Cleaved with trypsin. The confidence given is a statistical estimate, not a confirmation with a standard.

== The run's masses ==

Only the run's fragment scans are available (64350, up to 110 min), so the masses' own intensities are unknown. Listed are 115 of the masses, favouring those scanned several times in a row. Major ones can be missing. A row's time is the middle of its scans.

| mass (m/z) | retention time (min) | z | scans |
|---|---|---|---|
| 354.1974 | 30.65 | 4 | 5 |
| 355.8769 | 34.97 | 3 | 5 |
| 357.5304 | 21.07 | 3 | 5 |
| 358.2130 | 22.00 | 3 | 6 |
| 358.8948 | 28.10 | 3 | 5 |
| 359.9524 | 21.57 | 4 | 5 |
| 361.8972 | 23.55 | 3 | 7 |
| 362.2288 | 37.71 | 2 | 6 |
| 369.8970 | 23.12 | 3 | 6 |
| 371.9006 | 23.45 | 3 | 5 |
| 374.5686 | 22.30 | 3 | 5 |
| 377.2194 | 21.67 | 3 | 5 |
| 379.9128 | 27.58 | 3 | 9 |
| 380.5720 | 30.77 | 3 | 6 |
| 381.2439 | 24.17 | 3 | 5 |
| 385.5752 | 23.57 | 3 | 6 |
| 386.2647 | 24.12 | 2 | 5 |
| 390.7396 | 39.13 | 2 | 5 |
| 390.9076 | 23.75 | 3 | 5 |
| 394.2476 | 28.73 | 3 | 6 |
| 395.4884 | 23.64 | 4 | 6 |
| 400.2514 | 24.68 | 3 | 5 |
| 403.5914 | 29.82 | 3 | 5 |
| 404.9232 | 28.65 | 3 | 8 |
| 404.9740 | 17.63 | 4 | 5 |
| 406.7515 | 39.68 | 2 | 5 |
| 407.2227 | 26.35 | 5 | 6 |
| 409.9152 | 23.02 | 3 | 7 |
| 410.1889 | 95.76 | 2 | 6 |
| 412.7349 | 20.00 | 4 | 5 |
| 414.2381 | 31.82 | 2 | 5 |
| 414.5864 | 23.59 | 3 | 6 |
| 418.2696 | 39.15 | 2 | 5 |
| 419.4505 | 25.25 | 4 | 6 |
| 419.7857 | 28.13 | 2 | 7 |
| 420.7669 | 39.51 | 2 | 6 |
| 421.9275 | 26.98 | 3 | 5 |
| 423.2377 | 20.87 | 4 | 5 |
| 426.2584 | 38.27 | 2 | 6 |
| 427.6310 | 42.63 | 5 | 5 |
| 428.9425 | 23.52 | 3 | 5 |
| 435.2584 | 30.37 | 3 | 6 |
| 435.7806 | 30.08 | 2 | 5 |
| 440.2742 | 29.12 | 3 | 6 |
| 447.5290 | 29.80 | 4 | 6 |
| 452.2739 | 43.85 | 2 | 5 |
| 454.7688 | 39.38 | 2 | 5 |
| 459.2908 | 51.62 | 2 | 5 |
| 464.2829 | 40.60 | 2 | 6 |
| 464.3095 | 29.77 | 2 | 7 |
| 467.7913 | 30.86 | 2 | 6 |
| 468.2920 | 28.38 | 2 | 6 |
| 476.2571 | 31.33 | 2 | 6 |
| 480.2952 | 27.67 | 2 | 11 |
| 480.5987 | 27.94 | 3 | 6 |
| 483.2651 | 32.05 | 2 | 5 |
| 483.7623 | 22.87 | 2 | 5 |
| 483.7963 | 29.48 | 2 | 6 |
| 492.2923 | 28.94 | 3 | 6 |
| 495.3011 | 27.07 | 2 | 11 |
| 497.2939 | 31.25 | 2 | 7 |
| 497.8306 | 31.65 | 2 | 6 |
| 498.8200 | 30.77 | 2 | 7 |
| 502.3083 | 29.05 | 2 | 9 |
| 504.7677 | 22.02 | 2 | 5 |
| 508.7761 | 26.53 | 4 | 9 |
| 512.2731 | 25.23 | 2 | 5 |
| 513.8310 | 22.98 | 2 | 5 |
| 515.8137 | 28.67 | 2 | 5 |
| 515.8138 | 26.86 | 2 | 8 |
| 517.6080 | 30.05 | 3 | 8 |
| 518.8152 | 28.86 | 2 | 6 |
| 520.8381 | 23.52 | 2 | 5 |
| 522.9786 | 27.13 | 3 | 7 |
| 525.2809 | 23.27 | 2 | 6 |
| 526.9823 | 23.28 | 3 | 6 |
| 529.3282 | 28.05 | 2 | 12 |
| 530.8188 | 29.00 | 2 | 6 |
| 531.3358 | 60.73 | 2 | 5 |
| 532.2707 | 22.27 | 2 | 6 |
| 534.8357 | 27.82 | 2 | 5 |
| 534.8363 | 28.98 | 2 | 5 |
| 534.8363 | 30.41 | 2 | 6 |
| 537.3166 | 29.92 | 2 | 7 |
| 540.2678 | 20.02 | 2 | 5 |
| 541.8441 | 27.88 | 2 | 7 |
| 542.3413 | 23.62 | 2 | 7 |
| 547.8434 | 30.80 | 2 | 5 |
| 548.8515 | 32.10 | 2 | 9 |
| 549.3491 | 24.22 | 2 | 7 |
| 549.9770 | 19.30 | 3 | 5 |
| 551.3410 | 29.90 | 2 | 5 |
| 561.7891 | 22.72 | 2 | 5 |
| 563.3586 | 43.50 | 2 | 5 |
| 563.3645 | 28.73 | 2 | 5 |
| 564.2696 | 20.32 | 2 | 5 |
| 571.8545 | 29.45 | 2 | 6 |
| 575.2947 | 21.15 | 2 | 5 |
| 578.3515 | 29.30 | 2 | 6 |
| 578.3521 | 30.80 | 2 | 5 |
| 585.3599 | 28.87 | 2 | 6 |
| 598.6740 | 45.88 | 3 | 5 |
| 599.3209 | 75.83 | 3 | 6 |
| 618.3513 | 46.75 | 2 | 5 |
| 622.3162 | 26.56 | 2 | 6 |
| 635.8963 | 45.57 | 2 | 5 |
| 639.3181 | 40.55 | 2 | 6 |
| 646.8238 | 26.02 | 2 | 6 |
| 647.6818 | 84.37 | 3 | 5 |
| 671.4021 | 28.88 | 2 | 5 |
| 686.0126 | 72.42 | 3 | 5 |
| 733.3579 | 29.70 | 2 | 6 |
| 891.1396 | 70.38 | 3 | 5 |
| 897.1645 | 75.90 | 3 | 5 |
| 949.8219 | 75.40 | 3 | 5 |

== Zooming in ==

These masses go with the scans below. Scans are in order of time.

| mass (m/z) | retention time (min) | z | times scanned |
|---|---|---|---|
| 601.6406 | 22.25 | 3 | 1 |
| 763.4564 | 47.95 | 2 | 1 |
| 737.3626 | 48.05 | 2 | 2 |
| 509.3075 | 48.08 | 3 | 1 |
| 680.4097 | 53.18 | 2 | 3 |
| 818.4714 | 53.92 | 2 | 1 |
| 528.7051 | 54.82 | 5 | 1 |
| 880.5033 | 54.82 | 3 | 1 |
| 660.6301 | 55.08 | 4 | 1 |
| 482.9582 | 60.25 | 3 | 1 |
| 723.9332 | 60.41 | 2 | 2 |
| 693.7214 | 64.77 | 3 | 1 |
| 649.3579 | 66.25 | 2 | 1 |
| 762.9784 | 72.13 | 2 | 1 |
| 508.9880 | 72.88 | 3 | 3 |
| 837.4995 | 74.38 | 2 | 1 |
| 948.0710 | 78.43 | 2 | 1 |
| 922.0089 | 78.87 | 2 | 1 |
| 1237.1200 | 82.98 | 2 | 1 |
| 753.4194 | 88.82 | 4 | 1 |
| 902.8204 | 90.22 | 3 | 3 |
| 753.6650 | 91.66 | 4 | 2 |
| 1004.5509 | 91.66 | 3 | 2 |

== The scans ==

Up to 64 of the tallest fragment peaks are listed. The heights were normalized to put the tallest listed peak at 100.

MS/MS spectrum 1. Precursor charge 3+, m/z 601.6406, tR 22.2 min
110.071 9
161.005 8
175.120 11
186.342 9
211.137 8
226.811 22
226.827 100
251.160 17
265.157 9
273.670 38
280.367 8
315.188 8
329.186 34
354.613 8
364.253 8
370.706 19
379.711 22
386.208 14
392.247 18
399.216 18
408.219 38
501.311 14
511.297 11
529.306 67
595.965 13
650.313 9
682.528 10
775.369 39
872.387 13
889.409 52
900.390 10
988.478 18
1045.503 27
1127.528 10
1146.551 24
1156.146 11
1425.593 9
ID: (tmtpro)-SHQTGVNGENNSVR
Reliability: very strong
Peak labels:
110.071 9 imm H
161.005 8 ?
175.120 11 y1
186.342 9 ?
211.137 8 ?
226.811 22 ?
226.827 100 ?
251.160 17 ?
265.157 9 b2(2+)
273.670 38 ?
280.367 8 ?
315.188 8 ?
329.186 34 b3(2+)
354.613 8 ?
364.253 8 a1
370.706 19 b4-18(2+)
379.711 22 b4(2+)
386.208 14 ?
392.247 18 b1
399.216 18 b5-18(2+)
408.219 38 b5(2+)
501.311 14 a2
511.297 11 b2-18
529.306 67 b2
595.965 13 prec-17(3+)
650.313 9 ?
682.528 10 ?
775.369 39 y7
872.387 13 y8-17
889.409 52 y8
900.390 10 ?
988.478 18 y9
1045.503 27 y10
1127.528 10 ?
1146.551 24 y11
1156.146 11 ?
1425.593 9 ?

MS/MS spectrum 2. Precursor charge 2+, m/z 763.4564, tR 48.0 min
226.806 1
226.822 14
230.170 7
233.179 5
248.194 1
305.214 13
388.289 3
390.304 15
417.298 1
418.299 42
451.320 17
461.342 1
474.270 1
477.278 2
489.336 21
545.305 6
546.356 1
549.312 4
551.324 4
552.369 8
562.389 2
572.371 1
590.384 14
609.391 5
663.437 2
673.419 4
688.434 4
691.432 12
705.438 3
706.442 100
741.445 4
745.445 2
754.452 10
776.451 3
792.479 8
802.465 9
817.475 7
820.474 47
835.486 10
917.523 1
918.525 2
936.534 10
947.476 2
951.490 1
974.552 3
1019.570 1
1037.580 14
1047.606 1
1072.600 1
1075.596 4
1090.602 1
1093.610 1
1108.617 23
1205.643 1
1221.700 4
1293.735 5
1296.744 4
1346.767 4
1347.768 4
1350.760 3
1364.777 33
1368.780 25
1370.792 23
ID: (tmtpro)-IATTEPGTK(tmtpro)
Reliability: very strong
Peak labels:
226.806 1 ?
226.822 14 ?
230.170 7 ?
233.179 5 ?
248.194 1 ?
305.214 13 tag ion
388.289 3 ?
390.304 15 a1
417.298 1 ?
418.299 42 b1
451.320 17 y1
461.342 1 a2
474.270 1 ?
477.278 2 ?
489.336 21 b2
545.305 6 ?
546.356 1 ?
549.312 4 ?
551.324 4 ?
552.369 8 y2
562.389 2 a3
572.371 1 b3-18
590.384 14 b3
609.391 5 y3
663.437 2 a4
673.419 4 b4-18
688.434 4 y4-18
691.432 12 b4
705.438 3 ?
706.442 100 y4
741.445 4 ?
745.445 2 ?
754.452 10 prec-18(2+)
776.451 3 ?
792.479 8 a5
802.465 9 b5-18
817.475 7 y5-18
820.474 47 b5
835.486 10 y5
917.523 1 b6
918.525 2 y6-18
936.534 10 y6
947.476 2 ?
951.490 1 ?
974.552 3 b7
1019.570 1 y7-18
1037.580 14 y7
1047.606 1 a8
1072.600 1 ?
1075.596 4 b8
1090.602 1 y8-18
1093.610 1 ?
1108.617 23 y8
1205.643 1 ?
1221.700 4 ?
1293.735 5 ?
1296.744 4 ?
1346.767 4 ?
1347.768 4 ?
1350.760 3 ?
1364.777 33 ?
1368.780 25 ?
1370.792 23 ?

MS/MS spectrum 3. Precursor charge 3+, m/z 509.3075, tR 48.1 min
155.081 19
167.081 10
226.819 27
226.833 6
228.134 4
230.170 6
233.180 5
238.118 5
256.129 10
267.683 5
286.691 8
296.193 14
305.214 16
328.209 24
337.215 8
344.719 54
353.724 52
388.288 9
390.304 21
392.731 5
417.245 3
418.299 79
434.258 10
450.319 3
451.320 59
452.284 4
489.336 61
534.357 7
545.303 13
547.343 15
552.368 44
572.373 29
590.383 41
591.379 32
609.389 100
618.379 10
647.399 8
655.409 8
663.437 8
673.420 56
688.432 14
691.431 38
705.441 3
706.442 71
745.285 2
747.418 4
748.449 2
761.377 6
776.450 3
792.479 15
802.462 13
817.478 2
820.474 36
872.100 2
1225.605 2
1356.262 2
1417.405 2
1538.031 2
The same neutral mass as scan 2, in a different charge state and at about the same time. Shared peaks include scan 2's b2, b3, b4, b5, y1, y2, y3 and y4.
ID: (tmtpro)-IATTEPGTK(tmtpro)
Reliability: very strong
Peak labels:
155.081 19 PG internal
167.081 10 ?
226.819 27 ?
226.833 6 ?
228.134 4 ?
230.170 6 ?
233.180 5 ?
238.118 5 PGT-18 internal
256.129 10 PGT internal
267.683 5 y2-18(2+)
286.691 8 ?
296.193 14 y3-18(2+)
305.214 16 tag ion
328.209 24 ?
337.215 8 ?
344.719 54 y4-18(2+)
353.724 52 y4(2+)
388.288 9 ?
390.304 21 a1
392.731 5 ?
417.245 3 ?
418.299 79 b1
434.258 10 ?
450.319 3 ?
451.320 59 y1
452.284 4 ?
489.336 61 b2
534.357 7 y2-18
545.303 13 ?
547.343 15 ?
552.368 44 y2
572.373 29 b3-18
590.383 41 b3
591.379 32 y3-18
609.389 100 y3
618.379 10 ?
647.399 8 ?
655.409 8 ?
663.437 8 a4
673.420 56 b4-18
688.432 14 y4-18
691.431 38 b4
705.441 3 ?
706.442 71 y4
745.285 2 ?
747.418 4 ?
748.449 2 ?
761.377 6 ?
776.450 3 ?
792.479 15 a5
802.462 13 b5-18
817.478 2 y5-18
820.474 36 b5
872.100 2 ?
1225.605 2 ?
1356.262 2 ?
1417.405 2 ?
1538.031 2 ?

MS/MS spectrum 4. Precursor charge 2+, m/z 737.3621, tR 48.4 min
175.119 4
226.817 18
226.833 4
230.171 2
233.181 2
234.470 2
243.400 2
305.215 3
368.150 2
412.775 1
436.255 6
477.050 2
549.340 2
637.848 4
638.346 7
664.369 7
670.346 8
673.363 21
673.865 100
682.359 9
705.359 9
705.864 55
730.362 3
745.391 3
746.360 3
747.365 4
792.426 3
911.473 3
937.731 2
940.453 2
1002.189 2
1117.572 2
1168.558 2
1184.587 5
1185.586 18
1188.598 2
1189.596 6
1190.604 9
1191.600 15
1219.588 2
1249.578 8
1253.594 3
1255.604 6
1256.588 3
ID: (tmtpro)-MLDAGM(ox)NVM(ox)R
Reliability: strong
Peak labels:
175.119 4 y1
226.817 18 ?
226.833 4 ?
230.171 2 ?
233.181 2 ?
234.470 2 ?
243.400 2 ?
305.215 3 tag ion
368.150 2 ?
412.775 1 ?
436.255 6 b1
477.050 2 ?
549.340 2 b2
637.848 4 ?
638.346 7 ?
664.369 7 b3
670.346 8 ?
673.363 21 ?
673.865 100 ?
682.359 9 ?
705.359 9 ?
705.864 55 ?
730.362 3 ?
745.391 3 ?
746.360 3 y7-64
747.365 4 ?
792.426 3 b5
911.473 3 ?
937.731 2 ?
940.453 2 ?
1002.189 2 ?
1117.572 2 ?
1168.558 2 ?
1184.587 5 ?
1185.586 18 ?
1188.598 2 ?
1189.596 6 ?
1190.604 9 ?
1191.600 15 ?
1219.588 2 ?
1249.578 8 ?
1253.594 3 ?
1255.604 6 ?
1256.588 3 ?

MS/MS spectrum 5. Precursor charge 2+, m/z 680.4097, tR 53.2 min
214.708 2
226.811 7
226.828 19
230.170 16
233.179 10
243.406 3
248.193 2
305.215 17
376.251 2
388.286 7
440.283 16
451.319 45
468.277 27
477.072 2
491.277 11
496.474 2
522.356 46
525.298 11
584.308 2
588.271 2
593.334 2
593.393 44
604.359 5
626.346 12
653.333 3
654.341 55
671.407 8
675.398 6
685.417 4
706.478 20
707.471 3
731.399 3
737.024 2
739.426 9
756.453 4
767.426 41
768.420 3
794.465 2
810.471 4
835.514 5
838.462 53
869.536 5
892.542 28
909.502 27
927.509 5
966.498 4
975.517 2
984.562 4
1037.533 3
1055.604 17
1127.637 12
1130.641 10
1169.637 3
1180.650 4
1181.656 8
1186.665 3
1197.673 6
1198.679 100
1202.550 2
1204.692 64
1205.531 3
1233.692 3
ID: (tmtpro)-YGEIAAK(tmtpro)
Reliability: very strong
Peak labels:
214.708 2 ?
226.811 7 ?
226.828 19 ?
230.170 16 ?
233.179 10 ?
243.406 3 ?
248.193 2 ?
305.215 17 tag ion
376.251 2 ?
388.286 7 ?
440.283 16 a1
451.319 45 y1
468.277 27 b1
477.072 2 ?
491.277 11 ?
496.474 2 ?
522.356 46 y2
525.298 11 b2
584.308 2 ?
588.271 2 ?
593.334 2 ?
593.393 44 y3
604.359 5 ?
626.346 12 a3
653.333 3 ?
654.341 55 b3
671.407 8 prec-18(2+)
675.398 6 ?
685.417 4 ?
706.478 20 y4
707.471 3 ?
731.399 3 ?
737.024 2 ?
739.426 9 a4
756.453 4 ?
767.426 41 b4
768.420 3 ?
794.465 2 ?
810.471 4 a5
835.514 5 y5
838.462 53 b5
869.536 5 ?
892.542 28 y6
909.502 27 b6
927.509 5 ?
966.498 4 ?
975.517 2 ?
984.562 4 ?
1037.533 3 ?
1055.604 17 ?
1127.637 12 ?
1130.641 10 ?
1169.637 3 ?
1180.650 4 ?
1181.656 8 ?
1186.665 3 ?
1197.673 6 ?
1198.679 100 ?
1202.550 2 ?
1204.692 64 ?
1205.531 3 ?
1233.692 3 ?

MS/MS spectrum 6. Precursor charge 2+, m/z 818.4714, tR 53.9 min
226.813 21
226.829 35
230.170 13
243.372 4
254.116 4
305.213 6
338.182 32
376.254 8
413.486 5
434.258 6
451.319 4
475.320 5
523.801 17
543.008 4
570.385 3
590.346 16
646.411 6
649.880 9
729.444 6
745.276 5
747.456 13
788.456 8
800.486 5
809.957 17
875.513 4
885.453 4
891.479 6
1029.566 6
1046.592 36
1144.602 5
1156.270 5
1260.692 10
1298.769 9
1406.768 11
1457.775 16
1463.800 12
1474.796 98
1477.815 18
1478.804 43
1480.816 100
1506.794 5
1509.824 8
ID: (tmtpro)-AVDK(tmtpro)FEYR
Reliability: moderate
Peak labels:
226.813 21 ?
226.829 35 ?
230.170 13 ?
243.372 4 ?
254.116 4 ?
305.213 6 tag ion
338.182 32 y2
376.254 8 b1
413.486 5 ?
434.258 6 ?
451.319 4 ?
475.320 5 b2
523.801 17 y5(2+)
543.008 4 ?
570.385 3 ?
590.346 16 b3
646.411 6 ?
649.880 9 b6(2+)
729.444 6 ?
745.276 5 ?
747.456 13 ?
788.456 8 ?
800.486 5 ?
809.957 17 prec-17(2+)
875.513 4 ?
885.453 4 ?
891.479 6 ?
1029.566 6 y5-17
1046.592 36 y5
1144.602 5 y6-17
1156.270 5 ?
1260.692 10 y7
1298.769 9 b6
1406.768 11 ?
1457.775 16 ?
1463.800 12 ?
1474.796 98 ?
1477.815 18 ?
1478.804 43 ?
1480.816 100 ?
1506.794 5 ?
1509.824 8 ?

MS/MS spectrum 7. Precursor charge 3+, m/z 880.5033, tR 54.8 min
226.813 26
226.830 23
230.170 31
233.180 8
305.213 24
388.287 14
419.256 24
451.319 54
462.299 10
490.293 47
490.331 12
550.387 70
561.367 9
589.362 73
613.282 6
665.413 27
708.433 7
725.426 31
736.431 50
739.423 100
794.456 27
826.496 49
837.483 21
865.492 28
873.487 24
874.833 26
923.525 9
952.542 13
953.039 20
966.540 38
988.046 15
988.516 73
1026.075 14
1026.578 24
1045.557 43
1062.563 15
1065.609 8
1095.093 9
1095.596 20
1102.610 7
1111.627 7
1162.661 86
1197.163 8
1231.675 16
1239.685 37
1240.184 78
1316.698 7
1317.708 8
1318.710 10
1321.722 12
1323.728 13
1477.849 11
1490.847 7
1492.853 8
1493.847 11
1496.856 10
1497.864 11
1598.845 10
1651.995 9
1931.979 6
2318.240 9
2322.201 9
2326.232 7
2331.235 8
ID: (tmtpro)-NAVFHDGK(tmtpro)PVTAEDVK(tmtpro)
Reliability: very strong
Peak labels:
226.813 26 ?
226.830 23 ?
230.170 31 ?
233.180 8 ?
305.213 24 tag ion
388.287 14 ?
419.256 24 b1
451.319 54 y1
462.299 10 a2
490.293 47 b2
490.331 12 GK(tmtpro) internal
550.387 70 y2
561.367 9 a3
589.362 73 b3
613.282 6 PVTAED internal
665.413 27 y3
708.433 7 a4
725.426 31 ?
736.431 50 b4
739.423 100 b8(2+)
794.456 27 y4
826.496 49 y10(2+)
837.483 21 b10(2+)
865.492 28 y5
873.487 24 b5
874.833 26 prec-17(3+)
923.525 9 b12(2+)
952.542 13 y12(2+)
953.039 20 y12(2+) 13C
966.540 38 y6
988.046 15 b13(2+)
988.516 73 b6
1026.075 14 y13(2+)
1026.578 24 y13(2+) 13C
1045.557 43 ?
1062.563 15 ?
1065.609 8 y7
1095.093 9 b15(2+)
1095.596 20 b15(2+) 13C
1102.610 7 y15-17(2+)
1111.627 7 ?
1162.661 86 y8
1197.163 8 ?
1231.675 16 ?
1239.685 37 ?
1240.184 78 ?
1316.698 7 ?
1317.708 8 ?
1318.710 10 ?
1321.722 12 ?
1323.728 13 ?
1477.849 11 b8
1490.847 7 ?
1492.853 8 ?
1493.847 11 ?
1496.856 10 ?
1497.864 11 ?
1598.845 10 ?
1651.995 9 y10
1931.979 6 ?
2318.240 9 ?
2322.201 9 ?
2326.232 7 ?
2331.235 8 ?

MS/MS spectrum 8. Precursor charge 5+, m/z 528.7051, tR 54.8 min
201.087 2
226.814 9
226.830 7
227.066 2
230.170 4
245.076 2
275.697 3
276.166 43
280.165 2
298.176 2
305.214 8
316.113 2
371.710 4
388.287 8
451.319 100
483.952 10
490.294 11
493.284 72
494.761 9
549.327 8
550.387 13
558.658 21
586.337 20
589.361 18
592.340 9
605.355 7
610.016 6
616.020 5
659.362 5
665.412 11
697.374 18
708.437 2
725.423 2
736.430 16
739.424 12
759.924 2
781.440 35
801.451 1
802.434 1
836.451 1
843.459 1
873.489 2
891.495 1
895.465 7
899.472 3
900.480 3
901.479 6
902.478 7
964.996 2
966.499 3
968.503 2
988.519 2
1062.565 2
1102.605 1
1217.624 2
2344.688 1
Same neutral mass as scan 7, at another charge and at about the same time. The peaks in common include scan 7's b3, b4, b5, b6, b8(2+), y1, y2 and y3.
ID: (tmtpro)-NAVFHDGK(tmtpro)PVTAEDVK(tmtpro)
Reliability: very strong
Peak labels:
201.087 2 AE internal
226.814 9 ?
226.830 7 ?
227.066 2 ED-18 internal
230.170 4 ?
245.076 2 ED internal
275.697 3 y2(2+)
276.166 43 ?
280.165 2 PVT-18 internal
298.176 2 PVT internal
305.214 8 tag ion
316.113 2 AED internal
371.710 4 ?
388.287 8 ?
451.319 100 y1
483.952 10 ?
490.294 11 b2
493.284 72 b8(3+)
494.761 9 b6(2+)
549.327 8 ?
550.387 13 y2
558.658 21 b10(3+)
586.337 20 ?
589.361 18 b3
592.340 9 b11(3+)
605.355 7 DGK(tmtpro) internal
610.016 6 ?
616.020 5 b12(3+)
659.362 5 ?
665.412 11 y3
697.374 18 b14(3+)
708.437 2 a4
725.423 2 ?
736.430 16 b4
739.424 12 b8(2+)
759.924 2 ?
781.440 35 ?
801.451 1 ?
802.434 1 ?
836.451 1 ?
843.459 1 ?
873.489 2 b5
891.495 1 ?
895.465 7 ?
899.472 3 ?
900.480 3 ?
901.479 6 ?
902.478 7 ?
964.996 2 ?
966.499 3 ?
968.503 2 ?
988.519 2 b6
1062.565 2 ?
1102.605 1 y15-17(2+)
1217.624 2 ?
2344.688 1 ?

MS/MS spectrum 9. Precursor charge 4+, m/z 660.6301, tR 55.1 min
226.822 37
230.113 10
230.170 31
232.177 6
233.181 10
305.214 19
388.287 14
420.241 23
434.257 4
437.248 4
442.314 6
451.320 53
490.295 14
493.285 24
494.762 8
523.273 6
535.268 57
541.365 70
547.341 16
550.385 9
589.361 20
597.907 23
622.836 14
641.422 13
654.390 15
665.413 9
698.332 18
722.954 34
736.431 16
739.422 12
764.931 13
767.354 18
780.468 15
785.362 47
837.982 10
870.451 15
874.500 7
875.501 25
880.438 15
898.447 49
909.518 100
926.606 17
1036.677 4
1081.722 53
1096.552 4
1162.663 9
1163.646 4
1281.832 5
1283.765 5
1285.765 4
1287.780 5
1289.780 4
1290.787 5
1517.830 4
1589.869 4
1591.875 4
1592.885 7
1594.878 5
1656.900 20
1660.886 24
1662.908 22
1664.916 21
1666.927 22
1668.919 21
Same neutral mass as scan 8, in a different charge state and at about the same time. Recurring here: scan 8's b3, b4, b6(2+), b8(2+), b8(3+), y1, y2 and y3.
ID: (tmtpro)-NAVFHDGK(tmtpro)PVTAEDVK(tmtpro)
Reliability: very strong
Peak labels:
226.822 37 ?
230.113 10 ?
230.170 31 ?
232.177 6 ?
233.181 10 ?
305.214 19 tag ion
388.287 14 ?
420.241 23 ?
434.257 4 ?
437.248 4 b5(2+)
442.314 6 ?
451.320 53 y1
490.295 14 b2
493.285 24 b8(3+)
494.762 8 b6(2+)
523.273 6 b7(2+)
535.268 57 ?
541.365 70 ?
547.341 16 ?
550.385 9 y2
589.361 20 b3
597.907 23 ?
622.836 14 ?
641.422 13 ?
654.390 15 ?
665.413 9 y3
698.332 18 ?
722.954 34 ?
736.431 16 b4
739.422 12 b8(2+)
764.931 13 ?
767.354 18 ?
780.468 15 ?
785.362 47 ?
837.982 10 ?
870.451 15 ?
874.500 7 ?
875.501 25 y11-17(2+)
880.438 15 ?
898.447 49 ?
909.518 100 ?
926.606 17 ?
1036.677 4 ?
1081.722 53 ?
1096.552 4 ?
1162.663 9 y8
1163.646 4 ?
1281.832 5 ?
1283.765 5 ?
1285.765 4 ?
1287.780 5 ?
1289.780 4 ?
1290.787 5 ?
1517.830 4 ?
1589.869 4 ?
1591.875 4 ?
1592.885 7 ?
1594.878 5 ?
1656.900 20 ?
1660.886 24 ?
1662.908 22 ?
1664.916 21 ?
1666.927 22 ?
1668.919 21 ?
Probably co-isolated: (tmtpro)-DDYSLPTK(tmtpro)K(tmtpro) (3+), giving b2 (535.268), b3 (698.332), b4 (785.362), b5 (898.447), y4 (1081.722), b7 (1096.552), y6 (1281.832)

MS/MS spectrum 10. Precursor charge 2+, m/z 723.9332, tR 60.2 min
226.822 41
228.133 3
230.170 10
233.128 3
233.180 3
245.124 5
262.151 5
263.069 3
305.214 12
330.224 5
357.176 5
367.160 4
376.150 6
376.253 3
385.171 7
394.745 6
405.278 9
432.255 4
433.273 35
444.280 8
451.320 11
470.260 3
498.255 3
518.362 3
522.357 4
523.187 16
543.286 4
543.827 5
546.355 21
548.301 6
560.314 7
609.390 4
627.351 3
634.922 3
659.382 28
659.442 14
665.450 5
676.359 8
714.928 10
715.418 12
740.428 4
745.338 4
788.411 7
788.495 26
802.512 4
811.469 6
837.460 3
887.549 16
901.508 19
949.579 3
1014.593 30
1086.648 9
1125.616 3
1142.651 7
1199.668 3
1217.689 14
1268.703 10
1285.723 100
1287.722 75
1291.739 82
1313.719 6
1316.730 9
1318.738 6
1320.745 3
ID: (tmtpro)-QLIEVQAVSR
Reliability: very strong
Peak labels:
226.822 41 ?
228.133 3 ?
230.170 10 ?
233.128 3 ?
233.180 3 ?
245.124 5 y2-17
262.151 5 y2
263.069 3 ?
305.214 12 tag ion
330.224 5 ?
357.176 5 EVQ internal
367.160 4 ?
376.150 6 ?
376.253 3 ?
385.171 7 ?
394.745 6 ?
405.278 9 a1
432.255 4 y4
433.273 35 b1
444.280 8 ?
451.320 11 ?
470.260 3 IEVQ internal
498.255 3 ?
518.362 3 a2
522.357 4 ?
523.187 16 ?
543.286 4 y5-17
543.827 5 ?
546.355 21 b2
548.301 6 ?
560.314 7 y5
609.390 4 ?
627.351 3 ?
634.922 3 ?
659.382 28 y6
659.442 14 b3
665.450 5 ?
676.359 8 ?
714.928 10 prec-18(2+)
715.418 12 prec-17(2+)
740.428 4 ?
745.338 4 ?
788.411 7 ?
788.495 26 ?
802.512 4 ?
811.469 6 ?
837.460 3 ?
887.549 16 b5
901.508 19 y8
949.579 3 ?
1014.593 30 y9
1086.648 9 b7
1125.616 3 ?
1142.651 7 ?
1199.668 3 ?
1217.689 14 ?
1268.703 10 ?
1285.723 100 ?
1287.722 75 ?
1291.739 82 ?
1313.719 6 ?
1316.730 9 ?
1318.738 6 ?
1320.745 3 ?

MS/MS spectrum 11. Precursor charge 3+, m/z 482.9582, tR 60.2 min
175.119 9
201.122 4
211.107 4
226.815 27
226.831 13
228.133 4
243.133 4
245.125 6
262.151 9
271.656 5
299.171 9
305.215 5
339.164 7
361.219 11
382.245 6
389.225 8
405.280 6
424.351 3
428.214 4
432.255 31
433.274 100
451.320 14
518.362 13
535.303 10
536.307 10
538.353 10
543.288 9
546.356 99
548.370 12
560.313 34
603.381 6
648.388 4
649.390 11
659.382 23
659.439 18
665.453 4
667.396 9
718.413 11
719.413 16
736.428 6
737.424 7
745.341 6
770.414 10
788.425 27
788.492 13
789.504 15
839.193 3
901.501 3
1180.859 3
The same neutral mass as scan 10, at another charge and at about the same time. The peaks in common include that scan's b1, b2, b3, y2, y4, y5, y6 and y8.
ID: (tmtpro)-QLIEVQAVSR
Reliability: very strong
Peak labels:
175.119 9 y1
201.122 4 ?
211.107 4 ?
226.815 27 ?
226.831 13 ?
228.133 4 VQ internal
243.133 4 IE internal
245.125 6 y2-17
262.151 9 y2
271.656 5 y5-18(2+)
299.171 9 VQA internal
305.215 5 tag ion
339.164 7 ?
361.219 11 y3
382.245 6 ?
389.225 8 ?
405.280 6 a1
424.351 3 ?
428.214 4 EVQA internal
432.255 31 y4
433.274 100 b1
451.320 14 ?
518.362 13 a2
535.303 10 ?
536.307 10 ?
538.353 10 ?
543.288 9 y5-17
546.356 99 b2
548.370 12 ?
560.313 34 y5
603.381 6 ?
648.388 4 ?
649.390 11 ?
659.382 23 y6
659.439 18 b3
665.453 4 ?
667.396 9 ?
718.413 11 ?
719.413 16 ?
736.428 6 ?
737.424 7 ?
745.341 6 ?
770.414 10 y7-18
788.425 27 y7
788.492 13 ?
789.504 15 ?
839.193 3 ?
901.501 3 y8
1180.859 3 ?

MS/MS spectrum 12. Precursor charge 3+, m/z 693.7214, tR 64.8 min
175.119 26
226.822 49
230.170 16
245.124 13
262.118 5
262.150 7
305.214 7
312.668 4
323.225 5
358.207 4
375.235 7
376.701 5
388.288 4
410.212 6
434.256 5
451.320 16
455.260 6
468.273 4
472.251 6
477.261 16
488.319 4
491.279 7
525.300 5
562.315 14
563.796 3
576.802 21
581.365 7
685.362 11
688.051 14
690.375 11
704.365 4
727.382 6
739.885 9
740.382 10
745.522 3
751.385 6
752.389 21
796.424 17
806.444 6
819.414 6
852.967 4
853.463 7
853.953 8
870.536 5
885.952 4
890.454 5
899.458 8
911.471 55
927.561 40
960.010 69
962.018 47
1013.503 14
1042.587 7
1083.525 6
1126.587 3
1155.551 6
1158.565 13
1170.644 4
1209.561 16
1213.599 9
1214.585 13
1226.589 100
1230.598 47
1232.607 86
ID: (tmtpro)-YGVERQDGPTALILSR
Reliability: very strong
Peak labels:
175.119 26 y1
226.822 49 ?
230.170 16 ?
245.124 13 y2-17
262.118 5 ?
262.150 7 y2
305.214 7 tag ion
312.668 4 ?
323.225 5 ?
358.207 4 y3-17
375.235 7 y3
376.701 5 ?
388.288 4 ?
410.212 6 ?
434.256 5 ?
451.320 16 ?
455.260 6 b5(2+)
468.273 4 b1
472.251 6 ?
477.261 16 ?
488.319 4 y4
491.279 7 ?
525.300 5 b2
562.315 14 ?
563.796 3 ?
576.802 21 b7(2+)
581.365 7 ?
685.362 11 ?
688.051 14 prec-17(3+)
690.375 11 ?
704.365 4 b10(2+)
727.382 6 ?
739.885 9 b11(2+)
740.382 10 b11(2+) 13C
745.522 3 ?
751.385 6 ?
752.389 21 ?
796.424 17 b12(2+)
806.444 6 y15(2+)
819.414 6 ?
852.967 4 b13(2+)
853.463 7 b13(2+) 13C
853.953 8 ?
870.536 5 y8
885.952 4 ?
890.454 5 ?
899.458 8 ?
911.471 55 ?
927.561 40 y9
960.010 69 ?
962.018 47 ?
1013.503 14 ?
1042.587 7 y10
1083.525 6 ?
1126.587 3 ?
1155.551 6 ?
1158.565 13 ?
1170.644 4 y11
1209.561 16 ?
1213.599 9 ?
1214.585 13 ?
1226.589 100 ?
1230.598 47 ?
1232.607 86 ?
Probably co-isolated: (tmtpro)-GDFQFNISR (2+), giving b2 (477.261), b4 (752.389), b5 (899.458), y7 (911.471), b6 (1013.503), b7 (1126.587)

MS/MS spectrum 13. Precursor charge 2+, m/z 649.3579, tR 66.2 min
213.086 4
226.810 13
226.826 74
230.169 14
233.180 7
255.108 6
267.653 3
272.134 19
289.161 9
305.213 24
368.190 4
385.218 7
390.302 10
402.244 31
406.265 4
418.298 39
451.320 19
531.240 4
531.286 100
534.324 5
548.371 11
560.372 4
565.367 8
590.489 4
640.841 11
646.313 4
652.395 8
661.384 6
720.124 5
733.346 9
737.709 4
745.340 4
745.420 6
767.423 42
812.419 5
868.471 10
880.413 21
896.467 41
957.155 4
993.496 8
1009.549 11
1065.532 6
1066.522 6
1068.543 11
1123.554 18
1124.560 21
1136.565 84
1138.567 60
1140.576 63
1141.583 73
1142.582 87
ID: (tmtpro)-LFSDELNR
Reliability: very strong
Peak labels:
213.086 4 ?
226.810 13 ?
226.826 74 ?
230.169 14 ?
233.180 7 ?
255.108 6 ?
267.653 3 ?
272.134 19 y2-17
289.161 9 y2
305.213 24 tag ion
368.190 4 ?
385.218 7 y3-17
390.302 10 a1
402.244 31 y3
406.265 4 ?
418.298 39 b1
451.320 19 ?
531.240 4 ?
531.286 100 y4
534.324 5 ?
548.371 11 ?
560.372 4 ?
565.367 8 b2
590.489 4 ?
640.841 11 prec-17(2+)
646.313 4 y5
652.395 8 b3
661.384 6 ?
720.124 5 ?
733.346 9 y6
737.709 4 ?
745.340 4 ?
745.420 6 ?
767.423 42 b4
812.419 5 ?
868.471 10 a5
880.413 21 y7
896.467 41 b5
957.155 4 ?
993.496 8 ?
1009.549 11 b6
1065.532 6 ?
1066.522 6 ?
1068.543 11 ?
1123.554 18 ?
1124.560 21 ?
1136.565 84 ?
1138.567 60 ?
1140.576 63 ?
1141.583 73 ?
1142.582 87 ?

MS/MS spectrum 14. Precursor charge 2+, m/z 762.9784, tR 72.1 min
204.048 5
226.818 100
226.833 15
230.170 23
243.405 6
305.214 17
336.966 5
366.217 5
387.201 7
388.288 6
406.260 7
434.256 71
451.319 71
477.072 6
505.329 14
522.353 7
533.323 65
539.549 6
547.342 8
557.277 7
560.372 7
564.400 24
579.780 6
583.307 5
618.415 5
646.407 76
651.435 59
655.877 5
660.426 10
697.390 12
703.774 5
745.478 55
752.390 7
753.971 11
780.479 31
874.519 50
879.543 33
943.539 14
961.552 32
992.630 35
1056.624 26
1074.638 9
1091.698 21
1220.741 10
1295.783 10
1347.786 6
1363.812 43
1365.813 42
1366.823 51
ID: (tmtpro)-EVLVESLK(tmtpro)
Reliability: very strong
Peak labels:
204.048 5 ?
226.818 100 ?
226.833 15 ?
230.170 23 ?
243.405 6 ?
305.214 17 tag ion
336.966 5 ?
366.217 5 ?
387.201 7 ?
388.288 6 ?
406.260 7 a1
434.256 71 b1
451.319 71 y1
477.072 6 ?
505.329 14 a2
522.353 7 ?
533.323 65 b2
539.549 6 ?
547.342 8 ?
557.277 7 ?
560.372 7 ?
564.400 24 y2
579.780 6 ?
583.307 5 ?
618.415 5 a3
646.407 76 b3
651.435 59 y3
655.877 5 ?
660.426 10 ?
697.390 12 ?
703.774 5 ?
745.478 55 b4
752.390 7 ?
753.971 11 prec-18(2+)
780.479 31 y4
874.519 50 b5
879.543 33 y5
943.539 14 b6-18
961.552 32 b6
992.630 35 y6
1056.624 26 b7-18
1074.638 9 b7
1091.698 21 y7
1220.741 10 ?
1295.783 10 ?
1347.786 6 ?
1363.812 43 ?
1365.813 42 ?
1366.823 51 ?

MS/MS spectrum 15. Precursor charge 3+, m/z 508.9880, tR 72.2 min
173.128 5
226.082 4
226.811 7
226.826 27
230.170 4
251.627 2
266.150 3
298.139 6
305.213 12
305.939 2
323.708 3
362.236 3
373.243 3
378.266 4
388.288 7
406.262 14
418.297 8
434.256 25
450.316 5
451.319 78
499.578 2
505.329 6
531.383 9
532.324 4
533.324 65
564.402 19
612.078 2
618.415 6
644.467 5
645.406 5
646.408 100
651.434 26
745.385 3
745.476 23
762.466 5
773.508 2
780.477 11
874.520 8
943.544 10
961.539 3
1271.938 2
The same neutral mass as scan 14, in a different charge state and at about the same time. Shared peaks include that scan's b2, b3, b4, b5, y1, y2, y3 and y4.
ID: (tmtpro)-EVLVESLK(tmtpro)
Reliability: very strong
Peak labels:
173.128 5 ?
226.082 4 ?
226.811 7 ?
226.826 27 ?
230.170 4 ?
251.627 2 ?
266.150 3 ?
298.139 6 ?
305.213 12 tag ion
305.939 2 ?
323.708 3 ?
362.236 3 ?
373.243 3 ?
378.266 4 ?
388.288 7 ?
406.262 14 a1
418.297 8 ?
434.256 25 b1
450.316 5 ?
451.319 78 y1
499.578 2 ?
505.329 6 a2
531.383 9 ?
532.324 4 ?
533.324 65 b2
564.402 19 y2
612.078 2 ?
618.415 6 a3
644.467 5 ?
645.406 5 ?
646.408 100 b3
651.434 26 y3
745.385 3 ?
745.476 23 b4
762.466 5 y4-18
773.508 2 ?
780.477 11 y4
874.520 8 b5
943.544 10 b6-18
961.539 3 ?
1271.938 2 ?

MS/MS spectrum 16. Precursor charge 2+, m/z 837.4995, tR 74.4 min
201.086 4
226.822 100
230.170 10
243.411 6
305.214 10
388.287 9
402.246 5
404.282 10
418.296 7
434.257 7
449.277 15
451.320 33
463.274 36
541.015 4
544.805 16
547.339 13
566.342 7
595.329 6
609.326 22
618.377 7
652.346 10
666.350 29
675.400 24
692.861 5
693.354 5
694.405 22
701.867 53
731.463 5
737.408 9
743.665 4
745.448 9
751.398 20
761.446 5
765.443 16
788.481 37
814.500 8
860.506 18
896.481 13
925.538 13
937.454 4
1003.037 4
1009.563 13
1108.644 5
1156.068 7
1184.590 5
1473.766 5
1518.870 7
ID: (tmtpro)-IEAIEYTVK(tmtpro)
Reliability: very strong
Peak labels:
201.086 4 ?
226.822 100 ?
230.170 10 ?
243.411 6 ?
305.214 10 tag ion
388.287 9 ?
402.246 5 ?
404.282 10 ?
418.296 7 b1
434.257 7 ?
449.277 15 ?
451.320 33 y1
463.274 36 y5-18(2+)
541.015 4 ?
544.805 16 ?
547.339 13 b2
566.342 7 ?
595.329 6 ?
609.326 22 ?
618.377 7 b3
652.346 10 ?
666.350 29 ?
675.400 24 ?
692.861 5 ?
693.354 5 ?
694.405 22 ?
701.867 53 ?
731.463 5 b4
737.408 9 ?
743.665 4 ?
745.448 9 ?
751.398 20 ?
761.446 5 ?
765.443 16 ?
788.481 37 ?
814.500 8 y4
860.506 18 b5
896.481 13 ?
925.538 13 y5-18
937.454 4 ?
1003.037 4 ?
1009.563 13 ?
1108.644 5 ?
1156.068 7 ?
1184.590 5 ?
1473.766 5 ?
1518.870 7 ?
Probably co-isolated: (tmtpro)-ELQLHYENAVLMAGADK(tmtpro) (3+), giving b3 (675.400), y4 (694.405), y5 (765.443), b4 (788.481), y6 (896.481), y7 (1009.563)

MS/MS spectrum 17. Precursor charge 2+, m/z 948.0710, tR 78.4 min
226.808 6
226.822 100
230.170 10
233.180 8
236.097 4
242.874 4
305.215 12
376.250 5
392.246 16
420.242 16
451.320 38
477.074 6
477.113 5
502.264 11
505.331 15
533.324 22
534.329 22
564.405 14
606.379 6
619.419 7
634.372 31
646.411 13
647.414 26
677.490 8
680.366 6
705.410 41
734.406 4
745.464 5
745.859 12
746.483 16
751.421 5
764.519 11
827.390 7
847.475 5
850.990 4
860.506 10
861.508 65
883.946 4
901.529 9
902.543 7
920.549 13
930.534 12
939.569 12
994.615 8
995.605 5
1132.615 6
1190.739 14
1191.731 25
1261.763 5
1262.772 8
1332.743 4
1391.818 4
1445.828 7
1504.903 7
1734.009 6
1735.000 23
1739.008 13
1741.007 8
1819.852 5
ID: (tmtpro)-SLEAPVTESLLK(tmtpro)
Reliability: very strong
Peak labels:
226.808 6 ?
226.822 100 ?
230.170 10 ?
233.180 8 ?
236.097 4 ?
242.874 4 ?
305.215 12 tag ion
376.250 5 ?
392.246 16 b1
420.242 16 ?
451.320 38 y1
477.074 6 ?
477.113 5 ?
502.264 11 ?
505.331 15 b2
533.324 22 ?
534.329 22 ?
564.405 14 y2
606.379 6 a3
619.419 7 ?
634.372 31 b3
646.411 13 ?
647.414 26 ?
677.490 8 y3
680.366 6 ?
705.410 41 b4
734.406 4 ?
745.464 5 ?
745.859 12 ?
746.483 16 ?
751.421 5 ?
764.519 11 y4
827.390 7 ?
847.475 5 ?
850.990 4 ?
860.506 10 ?
861.508 65 ?
883.946 4 ?
901.529 9 b6
902.543 7 ?
920.549 13 ?
930.534 12 ?
939.569 12 prec-17(2+)
994.615 8 y6
995.605 5 ?
1132.615 6 ?
1190.739 14 y8
1191.731 25 ?
1261.763 5 y9
1262.772 8 ?
1332.743 4 ?
1391.818 4 ?
1445.828 7 ?
1504.903 7 ?
1734.009 6 ?
1735.000 23 ?
1739.008 13 ?
1741.007 8 ?
1819.852 5 ?

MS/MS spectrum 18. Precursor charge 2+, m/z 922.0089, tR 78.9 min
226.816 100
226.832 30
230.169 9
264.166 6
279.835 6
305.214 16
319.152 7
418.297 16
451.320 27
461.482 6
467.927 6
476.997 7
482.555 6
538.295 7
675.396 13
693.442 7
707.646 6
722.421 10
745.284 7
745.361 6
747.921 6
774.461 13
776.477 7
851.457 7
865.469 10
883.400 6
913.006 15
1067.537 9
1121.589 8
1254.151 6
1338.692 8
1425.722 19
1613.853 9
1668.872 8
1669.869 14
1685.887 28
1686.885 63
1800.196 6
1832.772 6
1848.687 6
ID: (tmtpro)-LSGTISEEALYLSR
Reliability: very strong
Peak labels:
226.816 100 ?
226.832 30 ?
230.169 9 ?
264.166 6 ?
279.835 6 ?
305.214 16 tag ion
319.152 7 ?
418.297 16 b1
451.320 27 ?
461.482 6 ?
467.927 6 ?
476.997 7 ?
482.555 6 ?
538.295 7 y4
675.396 13 ?
693.442 7 ?
707.646 6 ?
722.421 10 y6
745.284 7 ?
745.361 6 ?
747.921 6 ?
774.461 13 ?
776.477 7 b5
851.457 7 y7
865.469 10 ?
883.400 6 ?
913.006 15 prec-18(2+)
1067.537 9 y9
1121.589 8 b8
1254.151 6 ?
1338.692 8 y12
1425.722 19 y13
1613.853 9 ?
1668.872 8 b13
1669.869 14 b13 13C
1685.887 28 ?
1686.885 63 ?
1800.196 6 ?
1832.772 6 ?
1848.687 6 ?

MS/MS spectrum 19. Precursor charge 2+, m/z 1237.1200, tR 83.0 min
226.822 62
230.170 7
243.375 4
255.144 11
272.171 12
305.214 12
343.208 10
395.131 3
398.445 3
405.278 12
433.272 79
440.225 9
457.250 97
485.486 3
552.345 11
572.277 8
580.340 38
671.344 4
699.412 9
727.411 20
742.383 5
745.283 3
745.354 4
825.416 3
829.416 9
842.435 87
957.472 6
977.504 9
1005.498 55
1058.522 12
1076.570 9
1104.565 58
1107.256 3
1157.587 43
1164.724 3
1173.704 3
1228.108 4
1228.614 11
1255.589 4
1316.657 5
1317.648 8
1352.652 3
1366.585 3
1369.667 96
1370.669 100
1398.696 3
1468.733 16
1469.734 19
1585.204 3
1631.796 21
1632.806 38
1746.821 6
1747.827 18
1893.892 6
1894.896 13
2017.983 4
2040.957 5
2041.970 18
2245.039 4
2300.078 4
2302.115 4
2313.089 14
ID: (tmtpro)-QFFDYVPDVTQSAVDNAPR
Reliability: very strong
Peak labels:
226.822 62 ?
230.170 7 ?
243.375 4 ?
255.144 11 y2-17
272.171 12 y2
305.214 12 tag ion
343.208 10 y3
395.131 3 ?
398.445 3 ?
405.278 12 a1
433.272 79 b1
440.225 9 y4-17
457.250 97 y4
485.486 3 ?
552.345 11 a2
572.277 8 y5
580.340 38 b2
671.344 4 y6
699.412 9 a3
727.411 20 b3
742.383 5 y7
745.283 3 ?
745.354 4 ?
825.416 3 b4-17
829.416 9 y8
842.435 87 b4
957.472 6 y9
977.504 9 a5
1005.498 55 b5
1058.522 12 y10
1076.570 9 a6
1104.565 58 b6
1107.256 3 ?
1157.587 43 y11
1164.724 3 ?
1173.704 3 ?
1228.108 4 prec-18(2+)
1228.614 11 prec-17(2+)
1255.589 4 y12-17
1316.657 5 ?
1317.648 8 ?
1352.652 3 y13-17
1366.585 3 ?
1369.667 96 y13
1370.669 100 y13 13C
1398.696 3 b9-17
1468.733 16 y14
1469.734 19 y14 13C
1585.204 3 ?
1631.796 21 y15
1632.806 38 y15 13C
1746.821 6 y16
1747.827 18 ?
1893.892 6 y17
1894.896 13 y17 13C
2017.983 4 ?
2040.957 5 y18
2041.970 18 ?
2245.039 4 ?
2300.078 4 ?
2302.115 4 ?
2313.089 14 ?

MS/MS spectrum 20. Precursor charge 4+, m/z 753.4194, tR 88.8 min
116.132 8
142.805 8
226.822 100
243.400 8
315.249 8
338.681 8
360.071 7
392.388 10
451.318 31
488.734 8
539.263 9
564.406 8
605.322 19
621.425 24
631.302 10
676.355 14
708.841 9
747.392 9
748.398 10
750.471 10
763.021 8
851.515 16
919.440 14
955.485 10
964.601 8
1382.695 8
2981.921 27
ID: (tmtpro)-ANDAAGDGTTTATVLAQAIITEGLK(tmtpro)
Reliability: strong
Peak labels:
116.132 8 ?
142.805 8 ?
226.822 100 ?
243.400 8 ?
315.249 8 ?
338.681 8 ?
360.071 7 ?
392.388 10 ?
451.318 31 y1
488.734 8 ?
539.263 9 ?
564.406 8 y2
605.322 19 b3
621.425 24 y3
631.302 10 ?
676.355 14 b4
708.841 9 ?
747.392 9 b5
748.398 10 ?
750.471 10 y4
763.021 8 ?
851.515 16 y5
919.440 14 b7
955.485 10 ?
964.601 8 y6
1382.695 8 ?
2981.921 27 ?

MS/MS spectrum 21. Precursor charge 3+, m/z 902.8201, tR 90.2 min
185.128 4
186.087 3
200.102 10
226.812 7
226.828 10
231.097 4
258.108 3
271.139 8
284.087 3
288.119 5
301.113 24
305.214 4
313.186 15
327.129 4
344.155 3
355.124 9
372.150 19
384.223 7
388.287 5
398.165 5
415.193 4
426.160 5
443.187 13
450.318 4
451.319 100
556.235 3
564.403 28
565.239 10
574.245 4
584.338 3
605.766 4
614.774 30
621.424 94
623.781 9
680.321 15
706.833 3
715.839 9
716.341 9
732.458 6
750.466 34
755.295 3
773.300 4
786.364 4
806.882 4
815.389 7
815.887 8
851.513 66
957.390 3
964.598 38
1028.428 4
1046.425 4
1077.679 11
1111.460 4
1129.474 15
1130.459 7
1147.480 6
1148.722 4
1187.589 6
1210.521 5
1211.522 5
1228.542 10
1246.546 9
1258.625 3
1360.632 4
Relative to scan 20, this peptide measures about 304.21 Da lighter. Shared peaks include that scan's y1, y2, y3, y4, y5 and y6. Shifted by that mass: scan 20's b3 to 301.113, b4 to 372.150, b5 to 443.187.
ID: ANDAAGDGTTTATVLAQAIITEGLK(tmtpro)
Reliability: very strong
Peak labels:
185.128 4 LA internal
186.087 3 b2
200.102 10 AQ internal
226.812 7 ?
226.828 10 ?
231.097 4 TE internal
258.108 3 DAA internal
271.139 8 AQA internal
284.087 3 b3-17
288.119 5 TEG internal
301.113 24 b3
305.214 4 tag ion
313.186 15 LAQ internal
327.129 4 ?
344.155 3 a4
355.124 9 b4-17
372.150 19 b4
384.223 7 LAQA internal
388.287 5 ?
398.165 5 ?
415.193 4 a5
426.160 5 b5-17
443.187 13 b5
450.318 4 ?
451.319 100 y1
556.235 3 ?
564.403 28 y2
565.239 10 ?
574.245 4 ?
584.338 3 ?
605.766 4 ?
614.774 30 ?
621.424 94 y3
623.781 9 ?
680.321 15 ?
706.833 3 ?
715.839 9 ?
716.341 9 ?
732.458 6 y4-18
750.466 34 y4
755.295 3 b9-18
773.300 4 b9
786.364 4 ?
806.882 4 ?
815.389 7 ?
815.887 8 ?
851.513 66 y5
957.390 3 b11-18
964.598 38 y6
1028.428 4 b12-18
1046.425 4 ?
1077.679 11 y7
1111.460 4 ?
1129.474 15 b13-18
1130.459 7 b13-17
1147.480 6 b13
1148.722 4 y8
1187.589 6 ?
1210.521 5 ?
1211.522 5 ?
1228.542 10 b14-18
1246.546 9 b14
1258.625 3 ?
1360.632 4 ?

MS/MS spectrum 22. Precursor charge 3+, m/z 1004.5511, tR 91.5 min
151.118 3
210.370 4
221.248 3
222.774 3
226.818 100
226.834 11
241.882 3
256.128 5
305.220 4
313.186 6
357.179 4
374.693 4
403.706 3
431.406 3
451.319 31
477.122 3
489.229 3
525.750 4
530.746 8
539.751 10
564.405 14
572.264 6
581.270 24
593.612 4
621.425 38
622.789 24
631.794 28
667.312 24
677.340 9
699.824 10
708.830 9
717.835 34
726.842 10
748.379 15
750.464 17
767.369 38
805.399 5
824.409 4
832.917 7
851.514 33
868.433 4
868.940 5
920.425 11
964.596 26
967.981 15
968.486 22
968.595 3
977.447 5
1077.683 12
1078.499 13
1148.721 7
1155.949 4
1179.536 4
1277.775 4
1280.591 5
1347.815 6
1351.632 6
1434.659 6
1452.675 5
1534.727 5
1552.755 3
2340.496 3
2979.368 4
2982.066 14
Against scan 20, the neutral mass is about 0.98 Da heavier. Recurring here: scan 20's y1, y2, y3, y4, y5 and y6. Moved by the same mass: that scan's b4 to 677.340, b5 to 748.379, b7 to 920.425.
ID: (tmtpro)-AN(deam)DAAGDGTTTATVLAQAIITEGLK(tmtpro)
Reliability: strong
Peak labels:
151.118 3 ?
210.370 4 ?
221.248 3 ?
222.774 3 ?
226.818 100 ?
226.834 11 ?
241.882 3 ?
256.128 5 ?
305.220 4 ?
313.186 6 LAQ internal
357.179 4 ?
374.693 4 ?
403.706 3 ?
431.406 3 ?
451.319 31 y1
477.122 3 ?
489.229 3 ?
525.750 4 ?
530.746 8 ?
539.751 10 ?
564.405 14 y2
572.264 6 ?
581.270 24 ?
593.612 4 ?
621.425 38 y3
622.789 24 ?
631.794 28 ?
667.312 24 ?
677.340 9 b4
699.824 10 ?
708.830 9 ?
717.835 34 ?
726.842 10 ?
748.379 15 b5
750.464 17 y4
767.369 38 ?
805.399 5 b6
824.409 4 ?
832.917 7 ?
851.514 33 y5
868.433 4 ?
868.940 5 ?
920.425 11 b7
964.596 26 y6
967.981 15 ?
968.486 22 ?
968.595 3 ?
977.447 5 b8
1077.683 12 y7
1078.499 13 b9
1148.721 7 y8
1155.949 4 ?
1179.536 4 b10
1277.775 4 ?
1280.591 5 b11
1347.815 6 y10
1351.632 6 b12
1434.659 6 b13-18
1452.675 5 b13
1534.727 5 b14-17
1552.755 3 ?
2340.496 3 ?
2979.368 4 ?
2982.066 14 ?

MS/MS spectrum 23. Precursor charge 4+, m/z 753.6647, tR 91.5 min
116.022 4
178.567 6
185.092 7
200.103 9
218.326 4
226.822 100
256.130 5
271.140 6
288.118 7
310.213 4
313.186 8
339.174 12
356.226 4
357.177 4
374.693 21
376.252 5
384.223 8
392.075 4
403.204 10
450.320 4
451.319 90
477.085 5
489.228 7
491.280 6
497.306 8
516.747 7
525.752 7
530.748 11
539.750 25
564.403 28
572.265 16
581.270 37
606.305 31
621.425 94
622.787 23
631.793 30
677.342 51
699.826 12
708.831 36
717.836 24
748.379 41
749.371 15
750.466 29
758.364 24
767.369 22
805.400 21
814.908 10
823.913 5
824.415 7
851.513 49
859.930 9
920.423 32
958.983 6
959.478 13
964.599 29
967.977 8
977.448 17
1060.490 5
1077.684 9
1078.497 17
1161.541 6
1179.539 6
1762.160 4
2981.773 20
The same neutral mass as scan 22, at another charge and at about the same time. Recurring here: that scan's b10, y1, y2, y3, y4, y5, y6 and y7.
ID: (tmtpro)-AN(deam)DAAGDGTTTATVLAQAIITEGLK(tmtpro)
Reliability: very strong
Peak labels:
116.022 4 ?
178.567 6 ?
185.092 7 ?
200.103 9 AQ internal
218.326 4 ?
226.822 100 ?
256.130 5 ?
271.140 6 AQA internal
288.118 7 TEG internal
310.213 4 ?
313.186 8 LAQ internal
339.174 12 ?
356.226 4 ?
357.177 4 ?
374.693 21 ?
376.252 5 b1
384.223 8 LAQA internal
392.075 4 ?
403.204 10 ?
450.320 4 ?
451.319 90 y1
477.085 5 ?
489.228 7 ?
491.280 6 b2
497.306 8 ?
516.747 7 ?
525.752 7 ?
530.748 11 ?
539.750 25 ?
564.403 28 y2
572.265 16 ?
581.270 37 ?
606.305 31 b3
621.425 94 y3
622.787 23 ?
631.793 30 ?
677.342 51 b4
699.826 12 ?
708.831 36 ?
717.836 24 ?
748.379 41 b5
749.371 15 ?
750.466 29 y4
758.364 24 ?
767.369 22 ?
805.400 21 b6
814.908 10 ?
823.913 5 ?
824.415 7 ?
851.513 49 y5
859.930 9 ?
920.423 32 b7
958.983 6 ?
959.478 13 ?
964.599 29 y6
967.977 8 ?
977.448 17 b8
1060.490 5 b9-18
1077.684 9 y7
1078.497 17 b9
1161.541 6 b10-18
1179.539 6 b10
1762.160 4 ?
2981.773 20 ?

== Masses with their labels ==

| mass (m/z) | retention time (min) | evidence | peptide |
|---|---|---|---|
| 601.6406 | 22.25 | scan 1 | (tmtpro)-SHQTGVNGENNSVR |
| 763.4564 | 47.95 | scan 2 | (tmtpro)-IATTEPGTK(tmtpro) |
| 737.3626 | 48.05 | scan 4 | (tmtpro)-MLDAGM(ox)NVM(ox)R |
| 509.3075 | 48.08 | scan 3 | (tmtpro)-IATTEPGTK(tmtpro) |
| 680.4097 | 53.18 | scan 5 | (tmtpro)-YGEIAAK(tmtpro) |
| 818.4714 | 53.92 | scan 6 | (tmtpro)-AVDK(tmtpro)FEYR (uncertain) |
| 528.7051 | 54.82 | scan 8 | (tmtpro)-NAVFHDGK(tmtpro)PVTAEDVK(tmtpro) |
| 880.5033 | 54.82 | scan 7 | (tmtpro)-NAVFHDGK(tmtpro)PVTAEDVK(tmtpro) |
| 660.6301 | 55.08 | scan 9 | (tmtpro)-NAVFHDGK(tmtpro)PVTAEDVK(tmtpro) |
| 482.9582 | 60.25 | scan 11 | (tmtpro)-QLIEVQAVSR |
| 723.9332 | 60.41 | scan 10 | (tmtpro)-QLIEVQAVSR |
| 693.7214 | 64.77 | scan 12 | (tmtpro)-YGVERQDGPTALILSR |
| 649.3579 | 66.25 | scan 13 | (tmtpro)-LFSDELNR |
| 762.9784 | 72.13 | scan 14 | (tmtpro)-EVLVESLK(tmtpro) |
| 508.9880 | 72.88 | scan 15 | (tmtpro)-EVLVESLK(tmtpro) |
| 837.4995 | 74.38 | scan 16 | (tmtpro)-IEAIEYTVK(tmtpro) |
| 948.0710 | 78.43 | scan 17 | (tmtpro)-SLEAPVTESLLK(tmtpro) |
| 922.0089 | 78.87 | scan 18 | (tmtpro)-LSGTISEEALYLSR |
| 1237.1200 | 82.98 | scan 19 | (tmtpro)-QFFDYVPDVTQSAVDNAPR |
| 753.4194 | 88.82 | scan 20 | (tmtpro)-ANDAAGDGTTTATVLAQAIITEGLK(tmtpro) |
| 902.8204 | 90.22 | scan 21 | ANDAAGDGTTTATVLAQAIITEGLK(tmtpro) |
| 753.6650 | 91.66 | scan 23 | (tmtpro)-AN(deam)DAAGDGTTTATVLAQAIITEGLK(tmtpro) |
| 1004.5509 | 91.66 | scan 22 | (tmtpro)-AN(deam)DAAGDGTTTATVLAQAIITEGLK(tmtpro) |